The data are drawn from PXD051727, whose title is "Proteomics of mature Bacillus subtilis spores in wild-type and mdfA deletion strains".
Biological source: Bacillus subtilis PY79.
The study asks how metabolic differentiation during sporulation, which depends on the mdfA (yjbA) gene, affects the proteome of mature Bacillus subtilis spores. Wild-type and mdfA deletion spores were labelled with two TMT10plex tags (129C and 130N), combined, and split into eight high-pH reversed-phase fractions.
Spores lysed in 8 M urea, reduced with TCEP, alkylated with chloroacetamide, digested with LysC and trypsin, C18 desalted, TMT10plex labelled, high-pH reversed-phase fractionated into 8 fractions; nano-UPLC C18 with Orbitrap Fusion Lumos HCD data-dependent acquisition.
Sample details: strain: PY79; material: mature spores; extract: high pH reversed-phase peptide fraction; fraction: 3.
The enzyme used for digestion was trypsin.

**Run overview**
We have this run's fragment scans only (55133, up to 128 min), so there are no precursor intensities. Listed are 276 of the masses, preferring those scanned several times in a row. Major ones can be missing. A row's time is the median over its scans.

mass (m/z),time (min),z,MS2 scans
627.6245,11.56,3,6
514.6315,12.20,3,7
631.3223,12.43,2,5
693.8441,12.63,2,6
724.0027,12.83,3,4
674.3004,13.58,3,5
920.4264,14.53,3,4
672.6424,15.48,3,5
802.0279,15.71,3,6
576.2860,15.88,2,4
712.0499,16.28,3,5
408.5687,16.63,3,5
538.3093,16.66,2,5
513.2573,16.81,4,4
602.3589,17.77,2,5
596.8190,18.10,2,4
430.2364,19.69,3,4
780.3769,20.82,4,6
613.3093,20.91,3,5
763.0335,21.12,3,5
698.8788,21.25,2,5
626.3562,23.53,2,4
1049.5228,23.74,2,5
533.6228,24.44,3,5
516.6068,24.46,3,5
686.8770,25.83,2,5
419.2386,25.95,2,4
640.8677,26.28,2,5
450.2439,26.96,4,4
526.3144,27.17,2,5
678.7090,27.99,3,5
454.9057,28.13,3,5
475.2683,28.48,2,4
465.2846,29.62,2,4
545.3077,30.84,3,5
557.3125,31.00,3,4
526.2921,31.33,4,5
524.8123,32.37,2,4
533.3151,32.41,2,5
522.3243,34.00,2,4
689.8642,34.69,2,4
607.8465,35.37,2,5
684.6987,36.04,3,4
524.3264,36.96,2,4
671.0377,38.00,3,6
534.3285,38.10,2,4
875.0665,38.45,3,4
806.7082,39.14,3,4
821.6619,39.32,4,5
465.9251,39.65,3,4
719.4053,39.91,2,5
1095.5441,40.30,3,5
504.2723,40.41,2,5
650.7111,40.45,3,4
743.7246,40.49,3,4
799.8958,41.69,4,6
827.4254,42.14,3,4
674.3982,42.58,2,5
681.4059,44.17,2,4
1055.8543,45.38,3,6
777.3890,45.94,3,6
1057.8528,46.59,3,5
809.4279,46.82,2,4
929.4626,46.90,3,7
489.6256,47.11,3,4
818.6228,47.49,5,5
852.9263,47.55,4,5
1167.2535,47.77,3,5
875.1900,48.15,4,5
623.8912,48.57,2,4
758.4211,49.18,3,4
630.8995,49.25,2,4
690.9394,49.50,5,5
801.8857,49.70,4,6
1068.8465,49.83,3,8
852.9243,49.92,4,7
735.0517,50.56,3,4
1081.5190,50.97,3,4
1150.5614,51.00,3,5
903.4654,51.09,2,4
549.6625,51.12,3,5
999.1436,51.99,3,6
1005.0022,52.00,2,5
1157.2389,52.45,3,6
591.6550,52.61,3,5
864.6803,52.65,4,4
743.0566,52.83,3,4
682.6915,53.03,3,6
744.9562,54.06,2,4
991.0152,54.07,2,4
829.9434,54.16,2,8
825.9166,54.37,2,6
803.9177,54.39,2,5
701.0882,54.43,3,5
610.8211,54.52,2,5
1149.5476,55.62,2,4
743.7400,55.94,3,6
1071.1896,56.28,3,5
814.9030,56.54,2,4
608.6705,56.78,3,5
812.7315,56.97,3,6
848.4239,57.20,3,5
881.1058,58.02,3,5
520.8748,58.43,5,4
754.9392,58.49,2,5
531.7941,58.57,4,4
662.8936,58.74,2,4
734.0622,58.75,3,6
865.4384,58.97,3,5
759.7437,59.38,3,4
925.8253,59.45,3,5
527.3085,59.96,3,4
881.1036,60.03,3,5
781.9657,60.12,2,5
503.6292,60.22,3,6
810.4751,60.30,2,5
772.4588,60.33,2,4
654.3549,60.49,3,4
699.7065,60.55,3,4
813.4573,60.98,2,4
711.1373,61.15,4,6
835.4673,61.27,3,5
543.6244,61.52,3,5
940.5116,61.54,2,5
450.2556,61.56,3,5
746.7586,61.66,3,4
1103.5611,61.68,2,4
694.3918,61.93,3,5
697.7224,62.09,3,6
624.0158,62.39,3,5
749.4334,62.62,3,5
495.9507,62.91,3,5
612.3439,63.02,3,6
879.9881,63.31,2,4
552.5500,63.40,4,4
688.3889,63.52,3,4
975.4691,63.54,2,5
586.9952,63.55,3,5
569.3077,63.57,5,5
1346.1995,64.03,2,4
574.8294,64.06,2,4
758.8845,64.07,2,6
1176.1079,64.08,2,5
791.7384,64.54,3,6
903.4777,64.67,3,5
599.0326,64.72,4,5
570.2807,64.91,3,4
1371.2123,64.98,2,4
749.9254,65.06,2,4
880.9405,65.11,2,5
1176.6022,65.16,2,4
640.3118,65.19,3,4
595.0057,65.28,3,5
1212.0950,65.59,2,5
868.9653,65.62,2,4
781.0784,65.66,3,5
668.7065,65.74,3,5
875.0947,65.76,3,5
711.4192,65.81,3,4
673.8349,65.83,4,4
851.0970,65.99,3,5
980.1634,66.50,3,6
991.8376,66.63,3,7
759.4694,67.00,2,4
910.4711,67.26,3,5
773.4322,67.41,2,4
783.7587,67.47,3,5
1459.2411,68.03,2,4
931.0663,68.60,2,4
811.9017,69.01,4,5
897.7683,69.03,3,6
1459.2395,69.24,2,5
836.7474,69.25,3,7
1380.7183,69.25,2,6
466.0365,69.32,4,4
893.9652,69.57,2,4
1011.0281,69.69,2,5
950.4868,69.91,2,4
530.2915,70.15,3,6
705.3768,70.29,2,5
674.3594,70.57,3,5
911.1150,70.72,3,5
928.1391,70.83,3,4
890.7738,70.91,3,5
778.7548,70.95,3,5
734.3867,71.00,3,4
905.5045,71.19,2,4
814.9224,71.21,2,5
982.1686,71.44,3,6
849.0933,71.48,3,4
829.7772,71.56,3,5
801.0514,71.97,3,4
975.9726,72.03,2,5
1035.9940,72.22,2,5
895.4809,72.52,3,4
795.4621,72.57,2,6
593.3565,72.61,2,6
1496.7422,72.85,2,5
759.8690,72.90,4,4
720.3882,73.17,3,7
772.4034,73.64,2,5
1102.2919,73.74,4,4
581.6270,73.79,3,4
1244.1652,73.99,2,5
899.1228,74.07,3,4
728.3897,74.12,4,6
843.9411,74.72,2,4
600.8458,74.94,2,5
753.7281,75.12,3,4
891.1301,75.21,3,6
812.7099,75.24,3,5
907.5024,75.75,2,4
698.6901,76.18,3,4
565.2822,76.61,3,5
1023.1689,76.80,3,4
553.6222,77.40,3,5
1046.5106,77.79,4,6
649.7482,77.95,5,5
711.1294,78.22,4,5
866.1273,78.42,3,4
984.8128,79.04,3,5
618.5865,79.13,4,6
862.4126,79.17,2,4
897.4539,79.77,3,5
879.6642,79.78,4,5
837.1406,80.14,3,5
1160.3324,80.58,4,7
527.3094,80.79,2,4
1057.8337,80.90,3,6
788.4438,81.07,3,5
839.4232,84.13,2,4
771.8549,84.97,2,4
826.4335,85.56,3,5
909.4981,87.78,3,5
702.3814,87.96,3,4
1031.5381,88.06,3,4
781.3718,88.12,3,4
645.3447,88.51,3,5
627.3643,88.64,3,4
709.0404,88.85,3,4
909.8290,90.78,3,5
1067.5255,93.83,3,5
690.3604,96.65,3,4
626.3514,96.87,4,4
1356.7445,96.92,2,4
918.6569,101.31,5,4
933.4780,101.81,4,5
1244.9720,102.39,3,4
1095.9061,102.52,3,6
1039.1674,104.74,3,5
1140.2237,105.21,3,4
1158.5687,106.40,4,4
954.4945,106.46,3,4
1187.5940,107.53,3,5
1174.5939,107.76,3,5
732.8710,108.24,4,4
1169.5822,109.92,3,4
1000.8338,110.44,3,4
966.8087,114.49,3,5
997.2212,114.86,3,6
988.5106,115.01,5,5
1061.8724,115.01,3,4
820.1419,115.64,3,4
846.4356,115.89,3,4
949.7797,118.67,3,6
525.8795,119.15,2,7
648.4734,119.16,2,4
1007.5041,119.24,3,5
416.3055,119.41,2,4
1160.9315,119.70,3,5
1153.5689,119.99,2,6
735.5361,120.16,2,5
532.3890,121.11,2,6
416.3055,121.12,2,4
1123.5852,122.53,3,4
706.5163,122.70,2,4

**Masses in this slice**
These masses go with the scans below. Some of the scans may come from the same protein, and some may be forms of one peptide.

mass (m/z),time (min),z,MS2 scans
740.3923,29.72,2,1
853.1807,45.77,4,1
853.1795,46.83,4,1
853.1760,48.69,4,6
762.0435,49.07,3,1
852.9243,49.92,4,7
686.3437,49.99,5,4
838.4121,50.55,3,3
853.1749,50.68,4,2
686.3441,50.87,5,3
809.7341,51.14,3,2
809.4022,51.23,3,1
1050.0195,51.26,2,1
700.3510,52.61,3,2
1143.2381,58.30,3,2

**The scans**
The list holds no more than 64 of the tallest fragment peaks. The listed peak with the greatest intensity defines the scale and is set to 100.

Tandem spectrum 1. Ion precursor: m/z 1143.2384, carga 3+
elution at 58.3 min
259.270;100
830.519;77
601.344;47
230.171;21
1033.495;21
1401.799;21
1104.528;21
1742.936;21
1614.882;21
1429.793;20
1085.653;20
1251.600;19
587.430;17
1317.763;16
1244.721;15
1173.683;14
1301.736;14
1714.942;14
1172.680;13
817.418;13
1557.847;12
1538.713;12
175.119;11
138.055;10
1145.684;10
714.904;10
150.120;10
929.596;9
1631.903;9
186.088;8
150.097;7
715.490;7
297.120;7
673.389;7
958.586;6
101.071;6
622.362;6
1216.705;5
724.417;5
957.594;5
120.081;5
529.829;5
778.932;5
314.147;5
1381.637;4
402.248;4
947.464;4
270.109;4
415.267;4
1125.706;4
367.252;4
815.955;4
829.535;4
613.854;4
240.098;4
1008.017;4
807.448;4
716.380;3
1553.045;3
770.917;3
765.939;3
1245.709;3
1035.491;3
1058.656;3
What it could be:
* (tmt)-K(tmt)QNQQSAGQQGQFGTEFASETDAQQVR selected as M+1 | 65%
* (tmt)-K(tmt)QNQQSAGQQGQ(deam)FGTEFASETDAQQVR | 20%
Peak identities for the first candidate: y1 175.12, y3 402.25, y5 601.34, y6 716.38, y7 817.42, y9 1033.50, y10 1104.53, y11 1251.60, y14 1538.71, b1 587.43, b2 715.49, b3 829.54, b3++ 415.27, b4 957.59, b5 1085.65, b6 1172.68, b7++ 622.36, b9++ 714.90, b10++ 778.93, b11++ 807.45, b7-NH3++ 613.85, a4 929.60, internal GQQ 314.15, Q immonium 101.07, F immonium 120.08, cleaved tag 230.17, b6 isotope 1173.68

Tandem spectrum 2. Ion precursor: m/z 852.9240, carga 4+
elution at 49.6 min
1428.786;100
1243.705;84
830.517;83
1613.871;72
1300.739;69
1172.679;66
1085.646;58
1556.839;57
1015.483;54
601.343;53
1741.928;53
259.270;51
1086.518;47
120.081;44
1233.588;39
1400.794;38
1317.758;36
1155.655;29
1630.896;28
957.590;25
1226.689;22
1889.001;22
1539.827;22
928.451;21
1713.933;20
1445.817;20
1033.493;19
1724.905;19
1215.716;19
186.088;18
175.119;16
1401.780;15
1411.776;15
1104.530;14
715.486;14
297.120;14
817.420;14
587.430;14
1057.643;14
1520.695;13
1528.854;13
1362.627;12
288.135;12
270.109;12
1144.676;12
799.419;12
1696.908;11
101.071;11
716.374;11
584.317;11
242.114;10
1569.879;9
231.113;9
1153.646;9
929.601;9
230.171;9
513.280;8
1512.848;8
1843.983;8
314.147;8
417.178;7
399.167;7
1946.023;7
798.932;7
What it could be: unassigned

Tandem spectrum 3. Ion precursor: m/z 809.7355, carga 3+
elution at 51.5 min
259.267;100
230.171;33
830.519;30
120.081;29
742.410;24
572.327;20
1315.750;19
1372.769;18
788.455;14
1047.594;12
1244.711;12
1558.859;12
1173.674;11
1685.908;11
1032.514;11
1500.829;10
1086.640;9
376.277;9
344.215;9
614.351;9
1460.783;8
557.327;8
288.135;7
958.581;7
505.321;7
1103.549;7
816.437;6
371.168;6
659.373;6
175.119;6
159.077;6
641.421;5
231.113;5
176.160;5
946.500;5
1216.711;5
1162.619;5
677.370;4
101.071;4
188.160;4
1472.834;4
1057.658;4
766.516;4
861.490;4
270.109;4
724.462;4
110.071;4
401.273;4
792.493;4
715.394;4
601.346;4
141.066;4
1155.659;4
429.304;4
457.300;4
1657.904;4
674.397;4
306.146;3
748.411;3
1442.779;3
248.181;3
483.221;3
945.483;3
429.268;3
What it could be:
* (tmt)-AAGQGQFGTEFASETDAQQVR | 80%
Peak identities: y1 175.12, y5 601.35, b3 429.27, b4 557.33, b5 614.35, b6 742.41, b8 946.50, a3 401.27, Q immonium 101.07, F immonium 120.08, cleaved tag 230.17

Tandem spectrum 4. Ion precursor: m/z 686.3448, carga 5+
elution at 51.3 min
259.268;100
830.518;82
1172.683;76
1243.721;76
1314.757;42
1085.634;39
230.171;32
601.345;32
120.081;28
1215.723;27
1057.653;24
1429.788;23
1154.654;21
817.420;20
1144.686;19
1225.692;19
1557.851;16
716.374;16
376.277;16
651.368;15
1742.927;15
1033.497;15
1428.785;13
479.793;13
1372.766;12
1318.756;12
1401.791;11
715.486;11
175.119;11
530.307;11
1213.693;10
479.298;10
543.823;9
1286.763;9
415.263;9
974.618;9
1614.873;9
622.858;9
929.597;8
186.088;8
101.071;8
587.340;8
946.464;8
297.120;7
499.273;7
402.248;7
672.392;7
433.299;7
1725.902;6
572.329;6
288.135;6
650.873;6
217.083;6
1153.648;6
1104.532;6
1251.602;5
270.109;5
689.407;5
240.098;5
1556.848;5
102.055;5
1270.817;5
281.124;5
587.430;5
What it could be:
* (tmt)-K(tmt)QN(deam)QQSAGQQGQFGTEFASETDAQQVR | 90%
Peak identities: y1 175.12, y3 402.25, y4 530.31, y5 601.35, y6 716.37, y7 817.42, y8 946.46, y9 1033.50, y10 1104.53, y11 1251.60, b1 587.43, b2 715.49, b3 830.52, b4++ 479.79, b5++ 543.82, b6++ 587.34, b7++ 622.86, b8++ 651.37, b9 1429.79, b10 1557.85, b11 1614.87, b12 1742.93, b12-NH3 1725.90, a9 1401.79, Q immonium 101.07, E immonium 102.06, F immonium 120.08, cleaved tag 230.17

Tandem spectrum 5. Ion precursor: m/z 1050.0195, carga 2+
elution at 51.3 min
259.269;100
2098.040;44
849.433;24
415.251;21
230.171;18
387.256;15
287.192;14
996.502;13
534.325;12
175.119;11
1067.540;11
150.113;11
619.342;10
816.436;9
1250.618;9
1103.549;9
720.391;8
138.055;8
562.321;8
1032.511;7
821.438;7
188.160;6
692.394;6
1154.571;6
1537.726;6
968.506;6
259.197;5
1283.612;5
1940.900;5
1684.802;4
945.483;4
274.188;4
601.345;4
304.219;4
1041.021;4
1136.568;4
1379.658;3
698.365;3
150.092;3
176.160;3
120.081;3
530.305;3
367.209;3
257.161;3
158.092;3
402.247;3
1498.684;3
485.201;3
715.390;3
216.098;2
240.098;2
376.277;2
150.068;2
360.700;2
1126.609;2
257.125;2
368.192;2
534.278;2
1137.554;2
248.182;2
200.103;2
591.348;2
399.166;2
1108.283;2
What it could be:
* (tmt)-GQFGTEFASETNAQQVR | 99%
Peak identities: y1 175.12, y2 274.19, y3 402.25, y4 530.31, y5 601.35, y6 715.39, y7 816.44, y8 945.48, y9 1032.51, y10 1103.55, y11 1250.62, y12 1379.66, y14 1537.73, y15 1684.80, b1 287.19, b2 415.25, b3 562.32, b4 619.34, b5 720.39, b6 849.43, b7 996.50, b8 1067.54, b9 1154.57, b10 1283.61, y1-NH3 158.09, y2-NH3 257.16, y6-NH3 698.37, b9-H2O 1136.57, b9-NH3 1137.55, a1 259.20, a2 387.26, a3 534.33, a4 591.35, a5 692.39, a6 821.44, a7 968.51, parent-H2O++ 1041.02, internal AQ 200.10, internal TN 216.10, internal QQ 257.13, F immonium 120.08, cleaved tag 230.17

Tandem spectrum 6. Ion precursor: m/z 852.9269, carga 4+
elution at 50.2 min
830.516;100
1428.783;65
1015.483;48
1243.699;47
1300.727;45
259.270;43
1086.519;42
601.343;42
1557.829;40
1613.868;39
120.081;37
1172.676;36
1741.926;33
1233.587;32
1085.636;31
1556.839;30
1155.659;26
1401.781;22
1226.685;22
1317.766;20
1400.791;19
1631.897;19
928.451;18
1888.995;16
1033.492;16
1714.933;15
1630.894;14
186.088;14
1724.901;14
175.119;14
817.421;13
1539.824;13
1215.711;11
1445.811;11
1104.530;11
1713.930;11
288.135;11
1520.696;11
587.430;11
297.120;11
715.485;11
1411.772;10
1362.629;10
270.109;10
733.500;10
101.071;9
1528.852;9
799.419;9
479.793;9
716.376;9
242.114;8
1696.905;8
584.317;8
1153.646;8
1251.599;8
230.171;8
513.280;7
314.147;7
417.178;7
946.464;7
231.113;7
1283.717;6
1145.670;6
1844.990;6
What it could be: unassigned

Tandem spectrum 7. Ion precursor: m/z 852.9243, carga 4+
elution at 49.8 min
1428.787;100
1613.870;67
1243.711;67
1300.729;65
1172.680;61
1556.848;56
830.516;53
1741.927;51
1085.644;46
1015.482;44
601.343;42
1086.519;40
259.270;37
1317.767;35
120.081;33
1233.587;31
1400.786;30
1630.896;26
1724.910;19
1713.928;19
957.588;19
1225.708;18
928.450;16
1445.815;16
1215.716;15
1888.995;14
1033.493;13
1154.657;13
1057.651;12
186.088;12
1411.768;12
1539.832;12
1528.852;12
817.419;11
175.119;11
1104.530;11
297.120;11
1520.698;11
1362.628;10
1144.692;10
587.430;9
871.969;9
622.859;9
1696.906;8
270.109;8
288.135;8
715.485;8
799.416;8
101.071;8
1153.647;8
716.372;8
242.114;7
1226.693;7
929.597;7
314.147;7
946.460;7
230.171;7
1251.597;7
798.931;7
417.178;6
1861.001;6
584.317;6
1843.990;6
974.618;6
What it could be:
* (tmt)-K(tmt)QNQQSAGQQGQFGTEFAS(-h2o)ETDAQQVR | 40%
* (tmt)-K(tmt)QNQQSAGQQGQFGTEFASE(-h2o)TDAQQVR | 20%
* (tmt)-K(tmt)QNQQSAGQQGQFGTEFASET(-h2o)DAQQVR | 10%
* (tmt)-K(tmt)QNQQSAGQQGQFGTE(-h2o)FASETDAQQVR | 5%
The site of the modification is ambiguous.
Peak identities for the first candidate: y1 175.12, y5 601.34, y6 716.37, y7 817.42, y8 946.46, y9 1015.48, y10 1086.52, y11 1233.59, y12 1362.63, y14 1520.70, b1 587.43, b2 715.49, b4 957.59, b5 1085.64, b6 1172.68, b7 1243.71, b8 1300.73, b9 1428.79, b10 1556.85, b11 1613.87, b12 1741.93, b13 1889.00, y5-NH3 584.32, y7-H2O 799.42, y8-H2O 928.45, b6-H2O 1154.66, b7-H2O 1225.71, b7-NH3 1226.69, b9-NH3 1411.77, b10-NH3 1539.83, b11-NH3++ 798.93, b12-NH3 1724.91, a4 929.60, a5 1057.65, a7 1215.72, a10 1528.85, a13 1861.00, internal GQ 186.09, internal AS(-h2o)E 270.11, internal FAS(-h2o) 288.14, internal GQQ 314.15, internal EFAS(-h2o) 417.18, Q immonium 101.07, F immonium 120.08, cleaved tag 230.17

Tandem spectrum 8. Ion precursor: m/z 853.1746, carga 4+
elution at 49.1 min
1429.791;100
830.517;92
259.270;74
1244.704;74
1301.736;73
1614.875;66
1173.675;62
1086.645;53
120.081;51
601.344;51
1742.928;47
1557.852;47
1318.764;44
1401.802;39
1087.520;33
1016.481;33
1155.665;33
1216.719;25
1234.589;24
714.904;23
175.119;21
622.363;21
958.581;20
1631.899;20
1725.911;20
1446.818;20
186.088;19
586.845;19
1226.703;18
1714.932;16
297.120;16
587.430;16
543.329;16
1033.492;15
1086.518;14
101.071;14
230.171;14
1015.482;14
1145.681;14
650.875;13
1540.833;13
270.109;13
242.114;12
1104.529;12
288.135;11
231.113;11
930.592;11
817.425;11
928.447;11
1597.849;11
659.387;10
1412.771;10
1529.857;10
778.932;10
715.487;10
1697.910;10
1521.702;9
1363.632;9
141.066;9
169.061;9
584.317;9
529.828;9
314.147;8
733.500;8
What it could be: no confident match

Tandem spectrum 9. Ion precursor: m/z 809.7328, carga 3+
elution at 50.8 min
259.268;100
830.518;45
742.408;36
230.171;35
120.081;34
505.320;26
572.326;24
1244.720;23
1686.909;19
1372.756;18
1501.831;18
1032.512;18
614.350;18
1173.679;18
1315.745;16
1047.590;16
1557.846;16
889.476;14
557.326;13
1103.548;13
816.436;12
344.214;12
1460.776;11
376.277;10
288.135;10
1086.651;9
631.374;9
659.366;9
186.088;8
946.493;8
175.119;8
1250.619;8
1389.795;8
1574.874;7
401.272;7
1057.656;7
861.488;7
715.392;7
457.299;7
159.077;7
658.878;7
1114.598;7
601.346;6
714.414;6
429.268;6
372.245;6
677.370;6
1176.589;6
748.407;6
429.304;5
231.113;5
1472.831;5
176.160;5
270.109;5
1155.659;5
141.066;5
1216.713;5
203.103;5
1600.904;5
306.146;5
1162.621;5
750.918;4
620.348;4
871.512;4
What it could be:
* (tmt)-AAGQGQFGTEFASETDAQQVR | 99%
Peak identities: y1 175.12, y5 601.35, b2 372.25, b3 429.27, b4 557.33, b5 614.35, b6 742.41, b7 889.48, b8 946.49, b10 1176.59, a3 401.27, a6 714.41, F immonium 120.08, cleaved tag 230.17

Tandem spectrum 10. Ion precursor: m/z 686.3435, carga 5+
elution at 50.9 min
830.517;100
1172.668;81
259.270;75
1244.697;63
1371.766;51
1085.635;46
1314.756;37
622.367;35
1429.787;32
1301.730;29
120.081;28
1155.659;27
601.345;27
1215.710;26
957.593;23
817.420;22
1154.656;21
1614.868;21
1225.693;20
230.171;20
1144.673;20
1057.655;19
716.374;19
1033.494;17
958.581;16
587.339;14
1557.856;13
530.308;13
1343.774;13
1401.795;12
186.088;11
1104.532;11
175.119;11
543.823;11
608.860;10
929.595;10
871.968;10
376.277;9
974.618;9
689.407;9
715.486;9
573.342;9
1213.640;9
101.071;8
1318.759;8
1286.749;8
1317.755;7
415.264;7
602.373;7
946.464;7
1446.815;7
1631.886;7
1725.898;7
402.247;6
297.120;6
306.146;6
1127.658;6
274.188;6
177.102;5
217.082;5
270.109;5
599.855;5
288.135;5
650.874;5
The same precursor as scan 4 and at about the same time. The peaks in common include that scan's y3, y4, y5, y6, y7, y8, y9 and y10.
What it could be:
* (tmt)-K(tmt)QN(deam)QQSAGQQGQFGTEFASETDAQQVR | 90%
Peak identities: y1 175.12, y2 274.19, y3 402.25, y4 530.31, y5 601.35, y6 716.37, y7 817.42, y8 946.46, y9 1033.49, y10 1104.53, b2 715.49, b3 830.52, b4 958.58, b5++ 543.82, b6++ 587.34, b7 1244.70, b8 1301.73, b9 1429.79, b10 1557.86, b11 1614.87, b12++ 871.97, b6-H2O 1155.66, b12-NH3 1725.90, a9 1401.80, internal GQ 186.09, internal SE 217.08, internal FGT-H2O 288.14, internal FGT 306.15, Q immonium 101.07, F immonium 120.08, cleaved tag 230.17

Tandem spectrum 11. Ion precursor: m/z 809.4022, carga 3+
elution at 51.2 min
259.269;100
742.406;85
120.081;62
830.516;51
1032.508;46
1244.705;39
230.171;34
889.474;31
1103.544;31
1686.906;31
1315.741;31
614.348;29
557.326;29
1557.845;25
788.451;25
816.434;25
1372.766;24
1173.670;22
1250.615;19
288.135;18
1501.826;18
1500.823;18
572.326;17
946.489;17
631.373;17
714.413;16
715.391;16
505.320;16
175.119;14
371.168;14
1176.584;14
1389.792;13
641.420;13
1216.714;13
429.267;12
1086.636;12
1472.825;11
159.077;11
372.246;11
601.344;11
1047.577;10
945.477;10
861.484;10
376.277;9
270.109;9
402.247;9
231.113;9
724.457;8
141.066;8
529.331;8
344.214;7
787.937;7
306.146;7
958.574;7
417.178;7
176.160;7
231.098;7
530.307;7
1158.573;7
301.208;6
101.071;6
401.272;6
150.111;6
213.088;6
Against scan 5, this peptide measures about 327.16 Da heavier. Recurring here: that scan's y4, y5, y6, y7, y8, y9, y10 and y11. Moved by the same mass: scan 5's b1 to 614.35 (b5 here), b2 to 742.41 (b6 here), b3 to 889.47 (b7 here), b4 to 946.49 (b8 here), b6 to 1176.58 (b10 here).
What it could be:
* (tmt)-AAGQGQFGTEFASETNAQQVR | 99%
Peak identities: y1 175.12, y3 402.25, y4 530.31, y5 601.34, y6 715.39, y7 816.43, y8 945.48, y9 1032.51, y10 1103.54, y11 1250.62, b1 301.21, b2 372.25, b3 429.27, b4 557.33, b5 614.35, b6 742.41, b7 889.47, b8 946.49, b10 1176.58, b10-H2O 1158.57, a3 401.27, a4 529.33, a6 714.41, a7 861.48, internal GT-H2O 141.07, internal GT 159.08, internal TE-H2O 213.09, internal TE 231.10, internal FGT-H2O 288.14, internal FGT 306.15, internal GQGQ 371.17, Q immonium 101.07, F immonium 120.08, cleaved tag 230.17

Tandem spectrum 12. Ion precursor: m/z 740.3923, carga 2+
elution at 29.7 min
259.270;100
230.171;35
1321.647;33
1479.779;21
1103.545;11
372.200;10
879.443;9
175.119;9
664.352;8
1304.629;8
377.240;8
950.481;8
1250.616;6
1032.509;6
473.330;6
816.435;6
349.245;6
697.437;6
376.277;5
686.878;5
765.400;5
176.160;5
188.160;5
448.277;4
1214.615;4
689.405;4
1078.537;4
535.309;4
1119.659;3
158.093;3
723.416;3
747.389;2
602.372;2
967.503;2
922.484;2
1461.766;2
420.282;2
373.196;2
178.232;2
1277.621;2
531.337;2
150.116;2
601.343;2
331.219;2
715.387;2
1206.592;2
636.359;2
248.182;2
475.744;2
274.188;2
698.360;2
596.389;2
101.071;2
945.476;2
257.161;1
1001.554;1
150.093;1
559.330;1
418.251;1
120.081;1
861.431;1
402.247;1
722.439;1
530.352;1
Against scan 5, the neutral mass is about 619.25 Da lighter. The peaks in common include scan 5's y2, y3, y5, y6, y7, y8, y9 and y10. Shifted by that mass: that scan's b7 to 377.24 (b1 here), b8 to 448.28 (b2 here), b9 to 535.31 (b3 here), b10 to 664.35 (b4 here).
What it could be:
* (tmt)-FASETNAQQVR | 99%
Peak identities: y1 175.12, y2 274.19, y3 402.25, y5 601.34, y6 715.39, y7 816.44, y8 945.48, y9 1032.51, y10 1103.55, b1 377.24, b2 448.28, b3 535.31, b4 664.35, b5 765.40, b6 879.44, b7 950.48, b8 1078.54, b9 1206.59, y1-NH3 158.09, y2-NH3 257.16, y6-NH3 698.36, b5-H2O 747.39, b6-H2O 861.43, a1 349.25, a2 420.28, a4 636.36, a7 922.48, parent 1479.78, Q immonium 101.07, F immonium 120.08, cleaved tag 230.17

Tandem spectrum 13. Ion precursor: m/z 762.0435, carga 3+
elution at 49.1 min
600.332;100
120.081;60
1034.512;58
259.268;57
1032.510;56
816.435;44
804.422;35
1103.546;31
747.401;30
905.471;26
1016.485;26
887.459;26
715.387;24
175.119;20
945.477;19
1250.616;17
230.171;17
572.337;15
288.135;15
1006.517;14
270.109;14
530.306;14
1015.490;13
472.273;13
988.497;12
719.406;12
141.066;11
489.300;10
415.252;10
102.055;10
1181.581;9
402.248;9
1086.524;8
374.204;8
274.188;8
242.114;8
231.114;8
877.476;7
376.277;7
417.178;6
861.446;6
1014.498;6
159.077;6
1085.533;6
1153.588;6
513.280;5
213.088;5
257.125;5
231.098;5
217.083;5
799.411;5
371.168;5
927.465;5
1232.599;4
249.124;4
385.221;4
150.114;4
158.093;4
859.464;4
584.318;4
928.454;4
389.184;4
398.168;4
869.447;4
Against scan 11, this peptide measures about 142.08 Da lighter. Shared peaks include that scan's y3, y4, y6, y7, y8, y9, y10 and y11. Moved by the same mass: scan 11's b4 to 415.25 (b2 here), b5 to 472.27 (b3 here), b6 to 600.33 (b4 here), b7 to 747.40 (b5 here), b8 to 804.42 (b6 here).
What it could be:
* (tmt)-GQGQFGTEFASETNAQQVR | 99%
Peak identities: y1 175.12, y2 274.19, y3 402.25, y4 530.31, y6 715.39, y7 816.44, y8 945.48, y9 1032.51, y10 1103.55, y11 1250.62, b2 415.25, b3 472.27, b4 600.33, b5 747.40, b6 804.42, b7 905.47, b8 1034.51, b9 1181.58, y1-NH3 158.09, y3-NH3 385.22, y4-NH3 513.28, y5-NH3 584.32, y7-NH3 799.41, y8-H2O 927.47, y8-NH3 928.45, y9-H2O 1014.50, y9-NH3 1015.49, y10-H2O 1085.53, y10-NH3 1086.52, y11-H2O 1232.60, b7-H2O 887.46, a4 572.34, a5 719.41, a7 877.48, a8 1006.52, a9 1153.59, internal GT-H2O 141.07, internal GT 159.08, internal TE-H2O 213.09, internal SE 217.08, internal TE 231.10, internal QQ 257.13, E immonium 102.06, F immonium 120.08, cleaved tag 230.17

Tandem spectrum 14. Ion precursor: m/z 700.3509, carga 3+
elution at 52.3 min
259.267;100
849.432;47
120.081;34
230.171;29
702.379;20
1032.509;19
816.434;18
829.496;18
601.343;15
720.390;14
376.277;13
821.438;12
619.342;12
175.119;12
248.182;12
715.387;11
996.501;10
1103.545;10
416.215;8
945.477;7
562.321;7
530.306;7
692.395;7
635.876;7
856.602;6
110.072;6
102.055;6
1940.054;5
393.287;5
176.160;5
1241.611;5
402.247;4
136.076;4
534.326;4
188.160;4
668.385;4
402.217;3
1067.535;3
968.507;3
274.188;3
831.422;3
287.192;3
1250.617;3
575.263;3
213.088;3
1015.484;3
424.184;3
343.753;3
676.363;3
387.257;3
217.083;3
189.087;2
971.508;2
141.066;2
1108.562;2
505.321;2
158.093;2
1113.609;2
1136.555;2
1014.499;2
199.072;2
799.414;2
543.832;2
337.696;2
The same neutral mass as scan 5, at another charge. The peaks in common include scan 5's y4, y5, y6, y7, y8, y9, y10 and y11.
What it could be:
* (tmt)-GQFGTEFASETNAQQVR | 99%
Peak identities: y1 175.12, y2 274.19, y3 402.25, y4 530.31, y5 601.34, y6 715.39, y7 816.43, y8 945.48, y9 1032.51, y10 1103.55, y11 1250.62, b1 287.19, b3 562.32, b4 619.34, b5 720.39, b6 849.43, b7 996.50, b8 1067.54, y1-NH3 158.09, y7-NH3 799.41, y9-H2O 1014.50, y9-NH3 1015.48, b5-H2O 702.38, b6-H2O 831.42, b9-H2O 1136.56, a2 387.26, a3 534.33, a5 692.40, a6 821.44, a7 968.51, internal SE-CO 189.09, internal SE-H2O 199.07, internal SE 217.08, E immonium 102.06, F immonium 120.08, cleaved tag 230.17

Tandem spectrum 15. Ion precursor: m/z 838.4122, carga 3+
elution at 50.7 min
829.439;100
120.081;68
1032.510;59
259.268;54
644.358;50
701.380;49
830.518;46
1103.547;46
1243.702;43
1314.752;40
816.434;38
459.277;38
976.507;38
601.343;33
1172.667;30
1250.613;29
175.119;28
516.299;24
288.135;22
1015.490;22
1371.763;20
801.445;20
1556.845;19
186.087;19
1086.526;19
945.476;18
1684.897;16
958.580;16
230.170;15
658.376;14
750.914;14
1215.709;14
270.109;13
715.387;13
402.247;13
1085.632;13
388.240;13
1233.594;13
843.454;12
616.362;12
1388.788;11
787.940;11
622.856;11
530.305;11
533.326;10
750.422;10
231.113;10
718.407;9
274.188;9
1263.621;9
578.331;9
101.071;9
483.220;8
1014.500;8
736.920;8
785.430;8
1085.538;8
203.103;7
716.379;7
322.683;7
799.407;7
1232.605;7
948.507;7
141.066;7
Relative to scan 11, this peptide measures about 87.03 Da heavier. Recurring here: that scan's y4, y5, y6, y7, y8, y9, y10 and y11. Shifted by that mass: scan 11's b1 to 388.24 (b2 here), b2 to 459.28 (b3 here), b3 to 516.30 (b4 here), b4 to 644.36 (b5 here), b5 to 701.38 (b6 here).
What it could be:
* (tmt)-SAAGQGQFGTEFASETNAQQVR | 99%
Peak identities: y1 175.12, y2 274.19, y3 402.25, y4 530.31, y5 601.34, y6 715.39, y7 816.43, y8 945.48, y9 1032.51, y10 1103.55, y11 1250.61, b2 388.24, b3 459.28, b4 516.30, b5 644.36, b6 701.38, b7 829.44, b8 976.51, b11 1263.62, y7-NH3 799.41, y9-H2O 1014.50, y9-NH3 1015.49, y10-H2O 1085.54, y10-NH3 1086.53, y11-H2O 1232.61, y11-NH3 1233.59, a5 616.36, a7 801.45, a8 948.51, internal GQ 186.09, Q immonium 101.07, F immonium 120.08, cleaved tag 230.17

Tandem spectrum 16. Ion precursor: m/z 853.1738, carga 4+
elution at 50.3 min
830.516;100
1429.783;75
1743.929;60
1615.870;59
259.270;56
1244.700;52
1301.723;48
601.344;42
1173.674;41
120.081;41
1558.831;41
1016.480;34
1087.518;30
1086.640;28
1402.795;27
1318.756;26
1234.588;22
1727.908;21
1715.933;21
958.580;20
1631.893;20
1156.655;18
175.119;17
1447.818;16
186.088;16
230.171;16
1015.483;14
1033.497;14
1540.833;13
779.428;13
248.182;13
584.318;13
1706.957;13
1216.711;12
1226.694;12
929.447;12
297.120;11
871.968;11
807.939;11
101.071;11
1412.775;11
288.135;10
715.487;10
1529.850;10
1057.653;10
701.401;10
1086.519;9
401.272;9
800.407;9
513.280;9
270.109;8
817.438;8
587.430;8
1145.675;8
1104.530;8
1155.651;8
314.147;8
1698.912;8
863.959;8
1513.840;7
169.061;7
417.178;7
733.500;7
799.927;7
What it could be: no peptide assigned

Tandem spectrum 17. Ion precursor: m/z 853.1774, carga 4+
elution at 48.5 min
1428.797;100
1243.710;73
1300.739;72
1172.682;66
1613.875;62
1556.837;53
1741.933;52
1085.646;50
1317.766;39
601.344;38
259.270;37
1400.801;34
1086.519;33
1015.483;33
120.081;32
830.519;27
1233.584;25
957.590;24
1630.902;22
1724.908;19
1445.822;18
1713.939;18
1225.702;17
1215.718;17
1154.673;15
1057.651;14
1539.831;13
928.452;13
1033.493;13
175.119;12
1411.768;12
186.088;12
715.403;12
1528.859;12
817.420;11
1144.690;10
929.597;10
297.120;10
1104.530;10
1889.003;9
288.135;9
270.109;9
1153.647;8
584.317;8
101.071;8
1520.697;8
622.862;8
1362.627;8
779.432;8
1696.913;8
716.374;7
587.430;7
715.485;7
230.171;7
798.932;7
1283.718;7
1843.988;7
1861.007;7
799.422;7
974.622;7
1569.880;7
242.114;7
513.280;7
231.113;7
What it could be: unassigned

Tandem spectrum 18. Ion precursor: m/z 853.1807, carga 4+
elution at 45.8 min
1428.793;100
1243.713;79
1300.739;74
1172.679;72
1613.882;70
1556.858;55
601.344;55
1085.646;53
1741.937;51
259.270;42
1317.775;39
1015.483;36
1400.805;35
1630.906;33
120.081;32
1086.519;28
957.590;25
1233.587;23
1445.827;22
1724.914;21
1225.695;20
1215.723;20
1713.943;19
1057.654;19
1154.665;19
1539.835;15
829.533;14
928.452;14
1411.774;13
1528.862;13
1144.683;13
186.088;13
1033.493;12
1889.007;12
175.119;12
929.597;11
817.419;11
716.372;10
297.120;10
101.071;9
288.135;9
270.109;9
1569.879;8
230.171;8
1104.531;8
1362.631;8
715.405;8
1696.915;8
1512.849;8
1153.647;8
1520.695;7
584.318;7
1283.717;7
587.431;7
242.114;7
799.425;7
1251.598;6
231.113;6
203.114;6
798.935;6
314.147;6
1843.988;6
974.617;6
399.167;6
What it could be: none found

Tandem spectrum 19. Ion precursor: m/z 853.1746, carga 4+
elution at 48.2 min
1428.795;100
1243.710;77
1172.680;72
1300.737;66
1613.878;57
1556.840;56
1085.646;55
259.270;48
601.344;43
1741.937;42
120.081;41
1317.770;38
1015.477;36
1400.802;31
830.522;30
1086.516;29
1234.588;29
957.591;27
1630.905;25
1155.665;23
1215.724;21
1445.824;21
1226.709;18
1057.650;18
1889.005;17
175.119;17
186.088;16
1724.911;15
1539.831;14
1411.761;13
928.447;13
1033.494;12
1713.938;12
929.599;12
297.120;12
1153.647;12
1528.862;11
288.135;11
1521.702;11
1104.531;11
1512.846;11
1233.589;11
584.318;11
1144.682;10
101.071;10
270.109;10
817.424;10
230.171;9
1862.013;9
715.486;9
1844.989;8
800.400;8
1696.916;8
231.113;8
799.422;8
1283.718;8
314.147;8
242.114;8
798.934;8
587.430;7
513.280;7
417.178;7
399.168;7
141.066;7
What it could be: none found

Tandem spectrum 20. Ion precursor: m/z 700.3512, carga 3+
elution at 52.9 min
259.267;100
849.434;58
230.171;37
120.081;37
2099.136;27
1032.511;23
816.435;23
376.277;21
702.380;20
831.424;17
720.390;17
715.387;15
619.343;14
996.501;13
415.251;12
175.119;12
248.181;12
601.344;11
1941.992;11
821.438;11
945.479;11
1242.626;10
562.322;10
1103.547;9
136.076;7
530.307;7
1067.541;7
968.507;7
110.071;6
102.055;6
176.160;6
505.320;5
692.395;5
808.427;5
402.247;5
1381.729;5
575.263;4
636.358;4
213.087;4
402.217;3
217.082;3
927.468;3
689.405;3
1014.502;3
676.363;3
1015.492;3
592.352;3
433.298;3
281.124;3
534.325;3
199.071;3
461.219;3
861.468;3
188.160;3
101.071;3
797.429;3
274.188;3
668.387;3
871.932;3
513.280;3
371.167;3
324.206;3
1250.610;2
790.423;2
Same precursor as scan 14. Recurring here: scan 14's y4, y5, y6, y7, y8, y9, y10 and y11.
What it could be:
* (tmt)-GQFGTEFASETNAQQVR | 99%
Peak identities: y1 175.12, y2 274.19, y3 402.25, y4 530.31, y5 601.34, y6 715.39, y7 816.44, y8 945.48, y9 1032.51, y10 1103.55, y11 1250.61, b2 415.25, b3 562.32, b4 619.34, b5 720.39, b6 849.43, b7 996.50, b8 1067.54, y4-NH3 513.28, y8-H2O 927.47, y9-H2O 1014.50, y9-NH3 1015.49, b5-H2O 702.38, b6-H2O 831.42, a3 534.33, a5 692.40, a6 821.44, a7 968.51, internal SE-H2O 199.07, internal SE 217.08, Q immonium 101.07, E immonium 102.06, F immonium 120.08, cleaved tag 230.17

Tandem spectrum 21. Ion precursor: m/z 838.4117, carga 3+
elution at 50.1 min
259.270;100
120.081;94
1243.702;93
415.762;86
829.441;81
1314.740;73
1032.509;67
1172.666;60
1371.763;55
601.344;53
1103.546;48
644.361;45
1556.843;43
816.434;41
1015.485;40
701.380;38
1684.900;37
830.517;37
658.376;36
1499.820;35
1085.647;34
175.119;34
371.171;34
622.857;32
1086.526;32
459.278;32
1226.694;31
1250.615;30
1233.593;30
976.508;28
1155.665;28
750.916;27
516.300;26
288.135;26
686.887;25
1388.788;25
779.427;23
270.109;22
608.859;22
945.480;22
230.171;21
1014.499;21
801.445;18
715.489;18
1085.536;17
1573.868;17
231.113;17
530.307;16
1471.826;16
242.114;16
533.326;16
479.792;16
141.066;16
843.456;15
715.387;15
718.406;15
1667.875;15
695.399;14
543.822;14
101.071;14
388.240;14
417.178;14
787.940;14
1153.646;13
Same precursor as scan 15. Recurring here: scan 15's y4, y5, y6, y7, y8, y9, y10 and y11.
What it could be:
* (tmt)-SAAGQGQFGTEFASETNAQQVR | 99%
Peak identities: y1 175.12, y4 530.31, y5 601.34, y6 715.39, y7 816.43, y8 945.48, y9 1032.51, y10 1103.55, y11 1250.62, b2 388.24, b3 459.28, b4 516.30, b5 644.36, b6 701.38, b7 829.44, b8 976.51, y9-H2O 1014.50, y9-NH3 1015.49, y10-H2O 1085.54, y10-NH3 1086.53, y11-NH3 1233.59, a7 801.45, internal GQGQ 371.17, Q immonium 101.07, F immonium 120.08, cleaved tag 230.17

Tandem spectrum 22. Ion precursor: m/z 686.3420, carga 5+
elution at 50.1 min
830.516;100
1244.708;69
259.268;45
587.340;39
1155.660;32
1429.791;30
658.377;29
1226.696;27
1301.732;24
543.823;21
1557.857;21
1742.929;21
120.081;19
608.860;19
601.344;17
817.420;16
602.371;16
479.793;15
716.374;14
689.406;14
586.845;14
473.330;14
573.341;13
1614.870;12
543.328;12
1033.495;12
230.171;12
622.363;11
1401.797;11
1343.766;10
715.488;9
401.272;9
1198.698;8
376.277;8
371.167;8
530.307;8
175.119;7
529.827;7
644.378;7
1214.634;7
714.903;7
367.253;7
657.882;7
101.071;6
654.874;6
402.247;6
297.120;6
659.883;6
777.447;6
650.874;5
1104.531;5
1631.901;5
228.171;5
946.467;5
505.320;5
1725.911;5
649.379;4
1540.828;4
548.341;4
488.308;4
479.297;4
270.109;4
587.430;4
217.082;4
The same precursor as scan 10. Recurring here: that scan's y3, y4, y5, y6, y7, y8, y9 and y10.
What it could be:
* (tmt)-K(tmt)QN(deam)QQSAGQQGQFGTEFASETDAQQVR | 95%
Peak identities: y1 175.12, y3 402.25, y4 530.31, y5 601.34, y6 716.37, y7 817.42, y8 946.47, y9 1033.50, y10 1104.53, b1 587.43, b2 715.49, b3 830.52, b4++ 479.79, b5++ 543.82, b6++ 587.34, b7 1244.71, b8 1301.73, b9 1429.79, b10 1557.86, b11 1614.87, b12 1742.93, b6-H2O 1155.66, b7-H2O 1226.70, b10-NH3 1540.83, b12-NH3 1725.91, a9 1401.80, internal SE 217.08, internal GQQG 371.17, Q immonium 101.07, F immonium 120.08, cleaved tag 230.17

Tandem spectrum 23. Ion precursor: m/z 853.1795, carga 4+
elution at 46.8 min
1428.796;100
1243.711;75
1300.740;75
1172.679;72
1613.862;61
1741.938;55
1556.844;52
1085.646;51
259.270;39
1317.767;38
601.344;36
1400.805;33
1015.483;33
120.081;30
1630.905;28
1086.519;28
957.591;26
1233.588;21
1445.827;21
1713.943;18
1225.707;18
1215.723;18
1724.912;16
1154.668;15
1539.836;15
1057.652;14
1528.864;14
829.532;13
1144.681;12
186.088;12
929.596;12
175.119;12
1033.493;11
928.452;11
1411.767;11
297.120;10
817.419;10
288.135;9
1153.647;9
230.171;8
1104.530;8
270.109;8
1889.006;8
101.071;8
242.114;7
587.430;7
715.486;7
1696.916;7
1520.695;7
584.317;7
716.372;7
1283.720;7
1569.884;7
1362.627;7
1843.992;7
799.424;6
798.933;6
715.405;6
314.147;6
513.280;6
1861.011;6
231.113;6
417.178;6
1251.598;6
What it could be: not identified

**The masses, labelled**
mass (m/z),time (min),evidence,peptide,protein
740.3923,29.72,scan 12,(tmt)-FASETNAQQVR,sspE
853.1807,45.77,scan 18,not assigned,-
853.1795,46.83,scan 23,not assigned,-
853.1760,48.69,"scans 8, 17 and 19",not assigned,-
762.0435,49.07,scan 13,(tmt)-GQGQFGTEFASETNAQQVR,sspE
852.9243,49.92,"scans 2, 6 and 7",(tmt)-K(tmt)QNQQSAGQQGQFGTEFAS(-h2o)ETDAQQVR (only a guess),"sspE, if the peptide is right"
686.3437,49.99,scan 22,(tmt)-K(tmt)QN(deam)QQSAGQQGQFGTEFASETDAQQVR,sspE
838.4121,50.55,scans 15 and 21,(tmt)-SAAGQGQFGTEFASETNAQQVR,sspE
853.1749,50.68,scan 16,not assigned,-
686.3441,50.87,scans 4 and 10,(tmt)-K(tmt)QN(deam)QQSAGQQGQFGTEFASETDAQQVR,sspE
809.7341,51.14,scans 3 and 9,(tmt)-AAGQGQFGTEFASETDAQQVR,sspE (or a close relative)
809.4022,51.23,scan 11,(tmt)-AAGQGQFGTEFASETNAQQVR,sspE
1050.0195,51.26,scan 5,(tmt)-GQFGTEFASETNAQQVR,sspE
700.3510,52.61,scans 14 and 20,(tmt)-GQFGTEFASETNAQQVR,sspE
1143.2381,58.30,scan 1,(tmt)-K(tmt)QNQQSAGQQGQFGTEFASETDAQQVR selected as M+1 (modification uncertain),sspE

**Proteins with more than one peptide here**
- Scans 1, 4, 5, 9, 10, 11, 12, 13, 14, 15, 20, 21 and 22: 7 peptides of Small, acid-soluble spore protein gamma-type (sspE, P07784). These scans cover residues 22-70 of its 84 residues. 1 of the peptides could also come from a close relative. Scans 3 and 7 may belong here too.